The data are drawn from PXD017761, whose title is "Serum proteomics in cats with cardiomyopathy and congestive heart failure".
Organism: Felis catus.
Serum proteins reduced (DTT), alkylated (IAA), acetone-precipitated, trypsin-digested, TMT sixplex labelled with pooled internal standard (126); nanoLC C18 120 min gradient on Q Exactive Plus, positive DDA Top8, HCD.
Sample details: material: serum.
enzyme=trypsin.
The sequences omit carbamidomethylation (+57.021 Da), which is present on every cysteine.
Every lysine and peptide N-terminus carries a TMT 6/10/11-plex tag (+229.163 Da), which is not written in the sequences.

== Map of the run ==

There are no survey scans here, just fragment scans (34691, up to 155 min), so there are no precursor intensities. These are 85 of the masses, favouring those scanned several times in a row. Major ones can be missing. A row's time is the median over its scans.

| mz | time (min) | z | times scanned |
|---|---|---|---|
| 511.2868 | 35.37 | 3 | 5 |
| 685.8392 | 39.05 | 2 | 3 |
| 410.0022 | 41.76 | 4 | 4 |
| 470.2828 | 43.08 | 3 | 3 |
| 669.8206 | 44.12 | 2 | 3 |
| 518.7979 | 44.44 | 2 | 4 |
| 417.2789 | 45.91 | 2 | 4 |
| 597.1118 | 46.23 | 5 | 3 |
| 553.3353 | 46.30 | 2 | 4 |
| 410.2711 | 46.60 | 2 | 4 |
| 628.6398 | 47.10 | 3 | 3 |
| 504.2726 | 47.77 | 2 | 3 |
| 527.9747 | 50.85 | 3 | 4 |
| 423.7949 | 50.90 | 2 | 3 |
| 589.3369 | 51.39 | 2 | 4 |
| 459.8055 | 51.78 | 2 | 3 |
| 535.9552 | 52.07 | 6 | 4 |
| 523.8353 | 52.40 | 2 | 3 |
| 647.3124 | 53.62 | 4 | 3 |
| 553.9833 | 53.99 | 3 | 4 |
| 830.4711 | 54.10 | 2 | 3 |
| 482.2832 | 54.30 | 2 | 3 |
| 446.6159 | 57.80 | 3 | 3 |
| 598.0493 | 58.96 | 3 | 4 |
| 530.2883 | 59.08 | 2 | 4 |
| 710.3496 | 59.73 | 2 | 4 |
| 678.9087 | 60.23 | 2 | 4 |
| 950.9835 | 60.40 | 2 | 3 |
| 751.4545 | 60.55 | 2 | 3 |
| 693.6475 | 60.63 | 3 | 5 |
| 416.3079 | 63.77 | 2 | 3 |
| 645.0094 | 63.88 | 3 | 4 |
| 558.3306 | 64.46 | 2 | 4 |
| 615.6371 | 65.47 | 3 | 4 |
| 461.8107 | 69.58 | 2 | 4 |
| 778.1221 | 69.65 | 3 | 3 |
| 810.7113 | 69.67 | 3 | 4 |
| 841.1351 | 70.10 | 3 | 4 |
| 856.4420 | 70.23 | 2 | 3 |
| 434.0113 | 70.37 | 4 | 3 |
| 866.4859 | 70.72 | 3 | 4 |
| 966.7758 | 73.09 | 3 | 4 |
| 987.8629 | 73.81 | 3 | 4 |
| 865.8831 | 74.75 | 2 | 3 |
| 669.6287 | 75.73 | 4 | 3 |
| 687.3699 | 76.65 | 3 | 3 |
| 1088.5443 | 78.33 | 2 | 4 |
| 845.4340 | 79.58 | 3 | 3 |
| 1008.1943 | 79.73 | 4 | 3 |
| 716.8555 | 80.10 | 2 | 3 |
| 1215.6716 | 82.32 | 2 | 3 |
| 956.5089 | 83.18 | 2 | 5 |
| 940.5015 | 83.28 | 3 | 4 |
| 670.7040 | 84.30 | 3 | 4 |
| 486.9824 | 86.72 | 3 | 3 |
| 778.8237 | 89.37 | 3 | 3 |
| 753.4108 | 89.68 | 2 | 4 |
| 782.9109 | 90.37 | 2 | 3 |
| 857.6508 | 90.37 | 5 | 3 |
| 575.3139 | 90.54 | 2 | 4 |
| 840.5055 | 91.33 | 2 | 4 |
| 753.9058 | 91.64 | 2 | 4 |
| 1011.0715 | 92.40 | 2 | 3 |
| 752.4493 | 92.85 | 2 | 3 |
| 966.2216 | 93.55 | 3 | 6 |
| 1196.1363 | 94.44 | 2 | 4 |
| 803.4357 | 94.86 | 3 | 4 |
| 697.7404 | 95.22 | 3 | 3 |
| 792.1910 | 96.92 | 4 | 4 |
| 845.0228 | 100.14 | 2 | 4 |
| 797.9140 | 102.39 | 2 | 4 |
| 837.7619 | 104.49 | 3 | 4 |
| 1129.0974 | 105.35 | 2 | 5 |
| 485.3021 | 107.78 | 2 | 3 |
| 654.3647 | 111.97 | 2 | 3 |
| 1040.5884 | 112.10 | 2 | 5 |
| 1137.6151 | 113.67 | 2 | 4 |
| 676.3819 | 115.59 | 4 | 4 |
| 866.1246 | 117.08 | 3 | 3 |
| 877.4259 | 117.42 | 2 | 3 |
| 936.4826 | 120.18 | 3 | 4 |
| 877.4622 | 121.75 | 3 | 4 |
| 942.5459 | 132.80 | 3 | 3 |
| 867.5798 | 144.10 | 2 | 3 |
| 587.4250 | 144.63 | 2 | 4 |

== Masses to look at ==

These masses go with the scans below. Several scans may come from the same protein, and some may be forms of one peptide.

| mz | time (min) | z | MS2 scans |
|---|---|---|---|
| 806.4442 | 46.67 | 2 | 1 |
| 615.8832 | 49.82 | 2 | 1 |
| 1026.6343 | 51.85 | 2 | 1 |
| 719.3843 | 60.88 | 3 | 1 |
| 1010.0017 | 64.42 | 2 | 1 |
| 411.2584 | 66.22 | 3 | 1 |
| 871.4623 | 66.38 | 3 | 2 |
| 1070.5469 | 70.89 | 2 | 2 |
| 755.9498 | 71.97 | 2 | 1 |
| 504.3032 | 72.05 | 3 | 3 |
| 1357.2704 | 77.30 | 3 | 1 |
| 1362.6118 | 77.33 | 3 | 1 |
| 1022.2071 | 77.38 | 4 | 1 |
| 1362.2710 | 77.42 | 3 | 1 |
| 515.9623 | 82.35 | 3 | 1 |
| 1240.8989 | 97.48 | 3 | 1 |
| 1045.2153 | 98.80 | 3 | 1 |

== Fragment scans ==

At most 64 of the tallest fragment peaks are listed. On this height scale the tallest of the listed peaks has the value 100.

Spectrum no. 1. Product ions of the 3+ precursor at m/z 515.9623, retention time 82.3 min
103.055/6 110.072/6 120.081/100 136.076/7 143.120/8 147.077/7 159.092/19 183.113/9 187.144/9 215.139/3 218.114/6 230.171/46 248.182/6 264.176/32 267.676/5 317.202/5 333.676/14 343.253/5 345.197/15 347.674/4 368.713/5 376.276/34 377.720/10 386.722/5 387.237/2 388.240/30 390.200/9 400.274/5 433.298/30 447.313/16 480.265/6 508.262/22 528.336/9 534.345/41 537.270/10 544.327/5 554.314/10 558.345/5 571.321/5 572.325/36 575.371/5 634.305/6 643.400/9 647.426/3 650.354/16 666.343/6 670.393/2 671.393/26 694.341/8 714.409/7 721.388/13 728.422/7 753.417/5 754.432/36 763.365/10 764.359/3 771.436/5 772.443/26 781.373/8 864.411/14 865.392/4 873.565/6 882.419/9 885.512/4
Candidates: {"CFLAFTQAK at M+2": 0.99}
Explained peaks: y1 at 376.276 | y2 at 447.313 | y3 at 575.371 | b1 at 390.200 | b2 at 537.270 | b3 at 650.354 | b4 at 721.388 | y3-NH3 at 558.345 | precursor++ at 772.443 | imm F at 120.081 | cleaved tag at 230.171

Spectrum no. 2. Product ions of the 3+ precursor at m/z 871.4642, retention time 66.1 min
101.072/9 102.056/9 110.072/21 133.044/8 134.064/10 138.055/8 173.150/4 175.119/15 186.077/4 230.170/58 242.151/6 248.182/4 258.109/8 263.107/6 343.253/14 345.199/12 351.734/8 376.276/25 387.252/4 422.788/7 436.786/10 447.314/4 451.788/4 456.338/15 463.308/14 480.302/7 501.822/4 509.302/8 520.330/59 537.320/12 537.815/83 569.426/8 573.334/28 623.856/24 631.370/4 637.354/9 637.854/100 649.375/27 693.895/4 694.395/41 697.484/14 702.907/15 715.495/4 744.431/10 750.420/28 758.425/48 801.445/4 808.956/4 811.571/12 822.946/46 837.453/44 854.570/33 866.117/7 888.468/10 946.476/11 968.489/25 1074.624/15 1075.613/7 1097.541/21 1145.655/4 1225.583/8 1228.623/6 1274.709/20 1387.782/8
Candidates: {"DKAVSDAELQEMSTEGSK": 0.99}
Explained peaks: y1 at 376.276 | y2 at 463.308 | y3 at 520.330 | y4 at 649.375 | y5 at 750.420 | y6 at 837.453 | y7 at 968.489 | y8 at 1097.541 | y9 at 1225.583 | b1 at 345.199 | b2++ at 351.734 | b3++ at 387.252 | b4++ at 436.786 | b5++ at 480.302 | b6 at 1074.624 | b6++ at 537.815 | b7 at 1145.655 | b7++ at 573.334 | b8 at 1274.709 | b8++ at 637.854 | b9 at 1387.782 | b9++ at 694.395 | b10++ at 758.425 | b11++ at 822.946 | b12++ at 888.468 | y4-H2O at 631.370 | int(LQ) at 242.151 | int(QE) at 258.109 | imm Q at 101.072 | imm E at 102.056 | cleaved tag at 230.170

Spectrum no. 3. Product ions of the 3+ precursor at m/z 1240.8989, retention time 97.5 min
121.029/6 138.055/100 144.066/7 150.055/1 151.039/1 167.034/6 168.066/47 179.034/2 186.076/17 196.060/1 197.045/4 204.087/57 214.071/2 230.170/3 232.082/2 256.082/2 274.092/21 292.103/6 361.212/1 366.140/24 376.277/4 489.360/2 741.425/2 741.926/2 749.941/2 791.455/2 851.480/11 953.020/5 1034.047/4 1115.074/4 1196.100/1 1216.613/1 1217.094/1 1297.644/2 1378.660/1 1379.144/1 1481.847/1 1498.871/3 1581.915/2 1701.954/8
Candidates: {"MFNTSSLLK carrying about 2222 Da of N-glycan of unsettled composition": 0.90}
Explained peaks: y1 at 376.277 | y2 at 489.360 | b1 at 361.212 | HexNAc fragment at 138.055 | HexNAc fragment at 144.066 | HexNAc-2H2O at 168.066 | HexNAc-H2O at 186.076 | HexNAc at 204.087 | NeuAc-H2O at 274.092 | NeuAc at 292.103 | HexHexNAc at 366.140 | Y0++ at 749.941 | Y1++ at 851.480 | Y2++ at 953.020 | Y3++ at 1034.047 | Y4++ at 1115.074 | Y5++ at 1196.100 | Y0 at 1498.871 | Y1 at 1701.954 | cleaved tag at 230.170

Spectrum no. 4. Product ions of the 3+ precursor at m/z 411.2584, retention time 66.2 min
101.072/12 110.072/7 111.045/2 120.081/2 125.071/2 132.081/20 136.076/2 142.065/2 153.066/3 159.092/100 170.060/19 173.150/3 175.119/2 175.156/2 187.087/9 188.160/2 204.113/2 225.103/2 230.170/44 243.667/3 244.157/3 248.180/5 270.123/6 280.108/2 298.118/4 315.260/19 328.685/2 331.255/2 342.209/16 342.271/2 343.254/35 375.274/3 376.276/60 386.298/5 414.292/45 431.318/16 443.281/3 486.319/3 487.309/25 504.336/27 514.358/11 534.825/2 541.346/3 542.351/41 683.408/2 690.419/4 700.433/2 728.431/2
Candidates: {"LAGAGGAQK at M+1": 0.30, "LAGAGGQAK at M+1": 0.30}
Two adjacent residues could be the other way round.
Explained peaks, assuming the first: y1 at 376.276 | y2 at 504.336 | b1 at 343.254 | b2 at 414.292 | b4 at 542.351 | y2-NH3 at 487.309 | y2-NH3++ at 244.157 | a1 at 315.260 | a2 at 386.298 | a4 at 514.358 | imm Q at 101.072 | cleaved tag at 230.170

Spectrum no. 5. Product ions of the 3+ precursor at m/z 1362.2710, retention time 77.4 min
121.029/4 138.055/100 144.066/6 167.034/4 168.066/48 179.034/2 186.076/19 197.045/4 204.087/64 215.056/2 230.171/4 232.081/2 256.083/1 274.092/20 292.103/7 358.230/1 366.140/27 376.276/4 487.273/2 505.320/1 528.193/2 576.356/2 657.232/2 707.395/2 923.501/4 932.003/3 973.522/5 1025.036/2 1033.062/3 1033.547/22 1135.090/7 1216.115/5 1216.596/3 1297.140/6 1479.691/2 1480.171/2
Candidates: {"QELNNSLQMAEK with an N-glycan of about 2222 Da, composition not settled": 0.90}
Explained peaks: y1 at 376.276 | y2 at 505.320 | y3 at 576.356 | y4 at 707.395 | b1 at 358.230 | b2 at 487.273 | HexNAc fragment at 138.055 | HexNAc fragment at 144.066 | HexNAc-2H2O at 168.066 | HexNAc-H2O at 186.076 | HexNAc at 204.087 | NeuAc-H2O at 274.092 | NeuAc at 292.103 | HexHexNAc at 366.140 | Hex2HexNAc at 528.193 | HexHexNAcNeuAc at 657.232 | Y0++ at 932.003 | Y1++ at 1033.547 | Y2++ at 1135.090 | Y3++ at 1216.115 | Y4++ at 1297.140 | cleaved tag at 230.171

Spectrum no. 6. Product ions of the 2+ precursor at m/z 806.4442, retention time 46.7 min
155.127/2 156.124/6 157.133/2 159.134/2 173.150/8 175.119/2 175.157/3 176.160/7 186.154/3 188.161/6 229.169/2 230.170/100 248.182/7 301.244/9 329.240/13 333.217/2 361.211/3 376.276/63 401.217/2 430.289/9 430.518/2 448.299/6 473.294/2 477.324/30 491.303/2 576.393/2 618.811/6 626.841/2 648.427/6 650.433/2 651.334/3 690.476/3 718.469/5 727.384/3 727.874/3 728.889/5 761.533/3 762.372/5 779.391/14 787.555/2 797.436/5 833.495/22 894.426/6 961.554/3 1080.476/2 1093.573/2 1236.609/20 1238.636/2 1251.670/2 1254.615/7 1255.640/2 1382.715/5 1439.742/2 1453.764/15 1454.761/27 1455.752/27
Candidates: {"MKDQCDK": 0.99}
Explained peaks: y1 at 376.276 | y2 at 491.303 | y3 at 651.334 | y4 at 779.391 | y5 at 894.426 | y6 at 1251.670 | b1 at 361.211 | b2 at 718.469 | b3 at 833.495 | b4 at 961.554 | b6 at 1236.609 | b6++ at 618.811 | y2-H2O at 473.294 | y4-NH3 at 762.372 | a1 at 333.217 | a2 at 690.476 | precursor-H2O++ at 797.436 | cleaved tag at 230.170

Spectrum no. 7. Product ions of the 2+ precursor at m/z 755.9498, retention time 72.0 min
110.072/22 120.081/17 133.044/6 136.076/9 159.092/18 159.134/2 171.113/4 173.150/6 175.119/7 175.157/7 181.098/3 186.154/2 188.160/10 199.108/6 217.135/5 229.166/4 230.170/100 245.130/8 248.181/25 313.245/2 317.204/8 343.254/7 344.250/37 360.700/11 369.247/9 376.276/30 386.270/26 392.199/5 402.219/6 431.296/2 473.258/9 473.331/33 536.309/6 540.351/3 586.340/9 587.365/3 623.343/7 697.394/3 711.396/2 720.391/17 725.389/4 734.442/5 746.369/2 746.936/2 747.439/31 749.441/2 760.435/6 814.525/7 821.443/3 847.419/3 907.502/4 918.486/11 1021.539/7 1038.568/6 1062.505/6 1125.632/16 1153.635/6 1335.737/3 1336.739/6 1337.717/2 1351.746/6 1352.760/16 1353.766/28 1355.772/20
Candidates: {"RPFFFNPK": 0.98}
Explained peaks: y1 at 376.276 | y2 at 473.331 | y3 at 587.365 | y4 at 734.442 | y7 at 1125.632 | b1 at 386.270 | b6 at 1038.568 | b4-NH3 at 760.435 | b5-NH3 at 907.502 | b6-NH3 at 1021.539 | precursor-H2O++ at 746.936 | precursor-NH3++ at 747.439 | int(PFF) at 392.199 | imm F at 120.081 | cleaved tag at 230.170

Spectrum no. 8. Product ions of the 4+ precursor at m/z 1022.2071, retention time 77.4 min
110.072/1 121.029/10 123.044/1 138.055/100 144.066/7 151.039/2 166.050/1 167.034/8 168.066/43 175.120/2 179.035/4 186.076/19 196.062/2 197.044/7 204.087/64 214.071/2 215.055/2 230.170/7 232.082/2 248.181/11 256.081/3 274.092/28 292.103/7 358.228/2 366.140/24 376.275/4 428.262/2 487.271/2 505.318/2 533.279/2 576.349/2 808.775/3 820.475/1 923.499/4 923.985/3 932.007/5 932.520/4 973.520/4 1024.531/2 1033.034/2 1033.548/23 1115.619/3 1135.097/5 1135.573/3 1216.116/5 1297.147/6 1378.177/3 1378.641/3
Candidates: {"QELNNSLQMAEK plus an N-glycan near 2223 Da; its composition is open": 0.90}
Explained peaks: y1 at 376.275 | y2 at 505.318 | y3 at 576.349 | b1 at 358.228 | b2 at 487.271 | HexNAc fragment at 138.055 | HexNAc fragment at 144.066 | HexNAc-2H2O at 168.066 | HexNAc-H2O at 186.076 | HexNAc at 204.087 | HexHexNAc at 366.140 | Y0++ at 932.007 | Y1++ at 1033.548 | Y3++ at 1216.116 | cleaved tag at 230.170

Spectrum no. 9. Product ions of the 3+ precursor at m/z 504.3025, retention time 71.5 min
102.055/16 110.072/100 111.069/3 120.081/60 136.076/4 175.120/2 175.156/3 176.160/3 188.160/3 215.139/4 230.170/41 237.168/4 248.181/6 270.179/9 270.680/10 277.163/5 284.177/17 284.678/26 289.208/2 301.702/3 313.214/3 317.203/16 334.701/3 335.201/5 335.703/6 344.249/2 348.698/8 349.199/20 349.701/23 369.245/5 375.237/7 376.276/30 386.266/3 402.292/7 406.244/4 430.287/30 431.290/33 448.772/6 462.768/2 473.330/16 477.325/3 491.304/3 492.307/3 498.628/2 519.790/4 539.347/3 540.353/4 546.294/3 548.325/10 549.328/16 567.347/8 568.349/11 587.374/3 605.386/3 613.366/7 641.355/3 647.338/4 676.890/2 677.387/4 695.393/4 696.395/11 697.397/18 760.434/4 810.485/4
The same neutral mass as scan 7, in a different charge state and at about the same time. Shared peaks include scan 7's y1, y2 and y3.
Candidates: {"RPFFFNPK": 0.98}
Explained peaks: y1 at 376.276 | y2 at 473.330 | y2++ at 237.168 | y3 at 587.374 | b5++ at 462.768 | b6++ at 519.790 | b3-NH3 at 613.366 | b4-NH3 at 760.434 | precursor-NH3+++ at 498.628 | imm F at 120.081 | cleaved tag at 230.170

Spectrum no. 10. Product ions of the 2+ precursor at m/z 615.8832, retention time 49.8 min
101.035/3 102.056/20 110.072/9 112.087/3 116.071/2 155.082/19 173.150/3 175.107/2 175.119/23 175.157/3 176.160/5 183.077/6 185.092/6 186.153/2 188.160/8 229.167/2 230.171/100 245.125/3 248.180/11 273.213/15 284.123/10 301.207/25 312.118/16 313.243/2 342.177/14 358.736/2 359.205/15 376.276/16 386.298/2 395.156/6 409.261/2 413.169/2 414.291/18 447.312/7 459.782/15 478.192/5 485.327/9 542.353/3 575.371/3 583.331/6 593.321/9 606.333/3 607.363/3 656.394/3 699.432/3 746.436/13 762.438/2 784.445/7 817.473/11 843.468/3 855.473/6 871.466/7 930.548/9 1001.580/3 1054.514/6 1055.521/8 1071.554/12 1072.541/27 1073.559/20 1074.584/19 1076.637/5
Candidates: {"LAGAGGQAK": 0.65, "LAAGGGQAK": 0.15, "ALGAGGQAK": 0.10}
Two adjacent residues could be the other way round.
Explained peaks, assuming the first: y1 at 376.276 | y2 at 447.312 | y3 at 575.371 | y7 at 817.473 | b2 at 414.291 | b4 at 542.353 | b6 at 656.394 | b7 at 784.445 | a2 at 386.298 | precursor-NH3++ at 607.363 | cleaved tag at 230.171

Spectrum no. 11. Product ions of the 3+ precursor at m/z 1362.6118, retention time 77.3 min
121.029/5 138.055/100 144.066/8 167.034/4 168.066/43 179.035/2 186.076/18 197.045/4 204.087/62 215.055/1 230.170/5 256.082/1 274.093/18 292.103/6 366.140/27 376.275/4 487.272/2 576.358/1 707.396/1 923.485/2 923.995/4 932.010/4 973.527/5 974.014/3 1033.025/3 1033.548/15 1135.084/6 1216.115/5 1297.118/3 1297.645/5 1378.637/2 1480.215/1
Candidates: {"QELNNSLQMAEK with an N-glycan of about 2223 Da, composition not settled": 0.90}
Explained peaks: y1 at 376.275 | y3 at 576.358 | y4 at 707.396 | b2 at 487.272 | HexNAc fragment at 138.055 | HexNAc fragment at 144.066 | HexNAc-2H2O at 168.066 | HexNAc-H2O at 186.076 | HexNAc at 204.087 | HexHexNAc at 366.140 | Y0++ at 932.010 | Y1++ at 1033.548 | Y2++ at 1135.084 | Y3++ at 1216.115 | Y4++ at 1297.118 | cleaved tag at 230.170

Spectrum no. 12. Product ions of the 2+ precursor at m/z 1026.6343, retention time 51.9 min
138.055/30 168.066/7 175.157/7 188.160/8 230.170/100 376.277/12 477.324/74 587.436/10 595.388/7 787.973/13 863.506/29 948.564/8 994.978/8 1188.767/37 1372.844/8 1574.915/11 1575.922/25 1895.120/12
Candidates: {"KKEDALSDTK at M+1": 0.85}
Explained peaks: y1 at 376.277 | y2 at 477.324 | y6 at 863.506 | b1 at 587.436 | b4 at 1188.767 | b8++ at 787.973 | cleaved tag at 230.170

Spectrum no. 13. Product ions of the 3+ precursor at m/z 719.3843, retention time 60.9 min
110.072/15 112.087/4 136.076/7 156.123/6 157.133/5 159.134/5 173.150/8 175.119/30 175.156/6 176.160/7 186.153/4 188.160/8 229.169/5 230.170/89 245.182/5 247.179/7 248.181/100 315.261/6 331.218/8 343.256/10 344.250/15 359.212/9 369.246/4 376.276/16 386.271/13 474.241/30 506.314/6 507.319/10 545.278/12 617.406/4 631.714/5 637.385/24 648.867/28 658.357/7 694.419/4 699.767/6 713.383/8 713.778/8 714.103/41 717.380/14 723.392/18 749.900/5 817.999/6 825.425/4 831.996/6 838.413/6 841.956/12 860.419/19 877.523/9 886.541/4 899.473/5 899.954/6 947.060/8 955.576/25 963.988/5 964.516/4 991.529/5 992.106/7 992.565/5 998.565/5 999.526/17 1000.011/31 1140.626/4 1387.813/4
Candidates: {"EDALSDTKDSEMK": 0.99}
Explained peaks: y1 at 376.276 | y2 at 507.319 | y4 at 723.392 | y5 at 838.413 | y7++ at 648.867 | y9++ at 749.900 | y11++ at 841.956 | y12++ at 899.473 | b1 at 359.212 | b2 at 474.241 | b3 at 545.278 | b4 at 658.357 | b6 at 860.419 | b9++ at 717.380 | b11++ at 825.425 | a1 at 331.218 | precursor-H2O+++ at 713.383 | cleaved tag at 230.170

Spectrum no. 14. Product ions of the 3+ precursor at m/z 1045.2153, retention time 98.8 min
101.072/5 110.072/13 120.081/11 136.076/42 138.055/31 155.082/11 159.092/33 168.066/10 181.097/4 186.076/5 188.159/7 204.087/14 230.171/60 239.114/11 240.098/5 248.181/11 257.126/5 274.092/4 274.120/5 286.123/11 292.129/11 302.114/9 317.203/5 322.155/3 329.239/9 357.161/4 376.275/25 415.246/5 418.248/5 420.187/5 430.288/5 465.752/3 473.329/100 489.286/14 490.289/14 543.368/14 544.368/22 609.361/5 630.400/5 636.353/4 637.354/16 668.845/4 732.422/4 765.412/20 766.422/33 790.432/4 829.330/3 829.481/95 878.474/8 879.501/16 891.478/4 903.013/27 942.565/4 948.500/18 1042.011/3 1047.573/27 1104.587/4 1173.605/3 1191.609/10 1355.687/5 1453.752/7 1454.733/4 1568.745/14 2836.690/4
Candidates: {"VTISCTGVGSSVYWYQQIPGM[+15.9949]TPK": 0.95}
Explained peaks: y1 at 376.275 | y2 at 473.329 | b1 at 329.239 | b2 at 430.288 | b3 at 543.368 | b4 at 630.400 | b5 at 790.432 | b6 at 891.478 | b7 at 948.500 | b8 at 1047.573 | b9 at 1104.587 | b10 at 1191.609 | b10-H2O at 1173.605 | int(PGM[+15.9949]) at 302.114 | int(YQQ) at 420.187 | imm Q at 101.072 | imm Y at 136.076 | imm W at 159.092 | cleaved tag at 230.171

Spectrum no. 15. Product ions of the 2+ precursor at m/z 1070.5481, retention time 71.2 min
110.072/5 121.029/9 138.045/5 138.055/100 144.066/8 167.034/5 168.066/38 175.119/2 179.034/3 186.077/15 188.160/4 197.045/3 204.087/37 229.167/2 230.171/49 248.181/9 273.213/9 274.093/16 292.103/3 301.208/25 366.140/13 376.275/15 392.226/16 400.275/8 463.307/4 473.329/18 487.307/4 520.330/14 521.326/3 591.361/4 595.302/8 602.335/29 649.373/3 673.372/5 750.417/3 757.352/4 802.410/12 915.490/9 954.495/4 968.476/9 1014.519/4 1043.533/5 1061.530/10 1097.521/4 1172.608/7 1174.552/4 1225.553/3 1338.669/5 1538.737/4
Compared with scan 2, this peptide measures about 472.29 Da lighter. Recurring here: that scan's y1, y2, y3, y4, y5, y7 and y8. Moved by the same mass: scan 2's b6 to 602.335 (b4 here), b7 to 673.372 (b5 here), b8 to 802.410 (b6 here), b9 to 915.490 (b7 here).
Candidates: {"AVSDAELQEMSTEGSK": 0.99}
Explained peaks: y1 at 376.275 | y2 at 463.307 | y3 at 520.330 | y4 at 649.373 | y5 at 750.417 | y7 at 968.476 | y8 at 1097.521 | y10 at 1338.669 | y12 at 1538.737 | b1 at 301.208 | b2 at 400.275 | b3 at 487.307 | b4 at 602.335 | b5 at 673.372 | b6 at 802.410 | b7 at 915.490 | b9 at 1172.608 | a1 at 273.213 | precursor-H2O++ at 1061.530 | cleaved tag at 230.171

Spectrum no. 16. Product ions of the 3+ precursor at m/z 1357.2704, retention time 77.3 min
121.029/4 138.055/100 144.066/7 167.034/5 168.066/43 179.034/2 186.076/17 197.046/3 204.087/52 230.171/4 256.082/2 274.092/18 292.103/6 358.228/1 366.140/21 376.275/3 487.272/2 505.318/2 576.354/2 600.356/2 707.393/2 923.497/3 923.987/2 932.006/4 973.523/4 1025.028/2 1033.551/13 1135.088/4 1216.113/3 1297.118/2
Candidates: {"QELN[+2204.7724]NSLQMAEK at M+2": 0.90}
Explained peaks: y1 at 376.275 | y2 at 505.318 | y3 at 576.354 | y4 at 707.393 | b1 at 358.228 | b2 at 487.272 | b3 at 600.356 | HexNAc fragment at 138.055 | HexNAc fragment at 144.066 | HexNAc-2H2O at 168.066 | HexNAc-H2O at 186.076 | HexNAc at 204.087 | NeuAc-H2O at 274.092 | NeuAc at 292.103 | HexHexNAc at 366.140 | Y0++ at 932.006 | Y1++ at 1033.551 | Y2++ at 1135.088 | Y3++ at 1216.113 | cleaved tag at 230.171

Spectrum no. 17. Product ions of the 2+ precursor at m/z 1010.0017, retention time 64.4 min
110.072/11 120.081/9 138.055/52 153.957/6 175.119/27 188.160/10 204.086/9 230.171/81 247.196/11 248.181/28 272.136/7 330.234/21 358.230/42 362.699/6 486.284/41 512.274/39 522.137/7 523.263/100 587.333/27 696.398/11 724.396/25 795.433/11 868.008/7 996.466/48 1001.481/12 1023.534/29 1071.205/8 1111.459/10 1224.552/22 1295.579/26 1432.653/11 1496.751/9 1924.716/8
Candidates: {"QQTHALDVMQDSFNR": 0.99}
Explained peaks: y1 at 175.119 | y4 at 523.263 | y8 at 996.466 | y10 at 1224.552 | y11 at 1295.579 | y12 at 1432.653 | b1 at 358.230 | b2 at 486.284 | b3 at 587.333 | b4 at 724.396 | b5 at 795.433 | b7 at 1023.534 | b7++ at 512.274 | b11 at 1496.751 | y2-NH3 at 272.136 | a1 at 330.234 | a4 at 696.398 | precursor-NH3++ at 1001.481 | imm H at 110.072 | imm F at 120.081 | cleaved tag at 230.171

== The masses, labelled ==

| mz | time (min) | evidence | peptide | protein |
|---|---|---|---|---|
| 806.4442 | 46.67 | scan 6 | MKDQCDK | CLU |
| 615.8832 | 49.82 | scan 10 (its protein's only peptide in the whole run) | LAGAGGQAK (uncertain) | SPG7, if the peptide is right (rests on one peptide) |
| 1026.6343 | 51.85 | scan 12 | KKEDALSDTK at M+1 | CLU |
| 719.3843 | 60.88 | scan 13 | EDALSDTKDSEMK | CLU |
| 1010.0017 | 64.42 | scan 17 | QQTHALDVMQDSFNR | CLU |
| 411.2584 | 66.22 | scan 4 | LAGAGGAQK at M+1 (only a guess) | - |
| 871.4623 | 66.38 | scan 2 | DKAVSDAELQEMSTEGSK | CLU |
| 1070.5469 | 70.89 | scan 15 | AVSDAELQEMSTEGSK | CLU |
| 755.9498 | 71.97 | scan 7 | RPFFFNPK | CLU |
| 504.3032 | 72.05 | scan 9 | RPFFFNPK | CLU |
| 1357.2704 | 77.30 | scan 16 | QELN[+2204.7724]NSLQMAEK at M+2 | CLU |
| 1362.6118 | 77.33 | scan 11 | QELNNSLQMAEK, glycosylated (about 2223 Da of glycan, composition uncertain) | CLU |
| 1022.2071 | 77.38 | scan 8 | QELNNSLQMAEK plus an N-glycan near 2223 Da; its composition is open | CLU |
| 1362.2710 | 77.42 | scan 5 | QELNNSLQMAEK, glycosylated (about 2222 Da of glycan, composition uncertain) | CLU |
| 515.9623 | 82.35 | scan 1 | CFLAFTQAK at M+2 | CLEC3B |
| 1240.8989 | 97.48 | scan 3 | MFNTSSLLK plus an N-glycan near 2222 Da; its composition is open | CLU |
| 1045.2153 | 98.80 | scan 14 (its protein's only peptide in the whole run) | VTISCTGVGSSVYWYQQIPGM[+15.9949]TPK | Ig lambda variable (A0A291NH71) (rests on one peptide) |

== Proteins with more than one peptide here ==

- Scans 2, 3, 5, 6, 7, 8, 9, 11, 12, 13, 15, 16 and 17: 9 peptides of Clusterin (CLU, A0ABI7ZKA1). These scans cover residues 33-50, 90-104, 178-192, 225-232, 307-313, 334-345 and 361-369 of its 458 residues.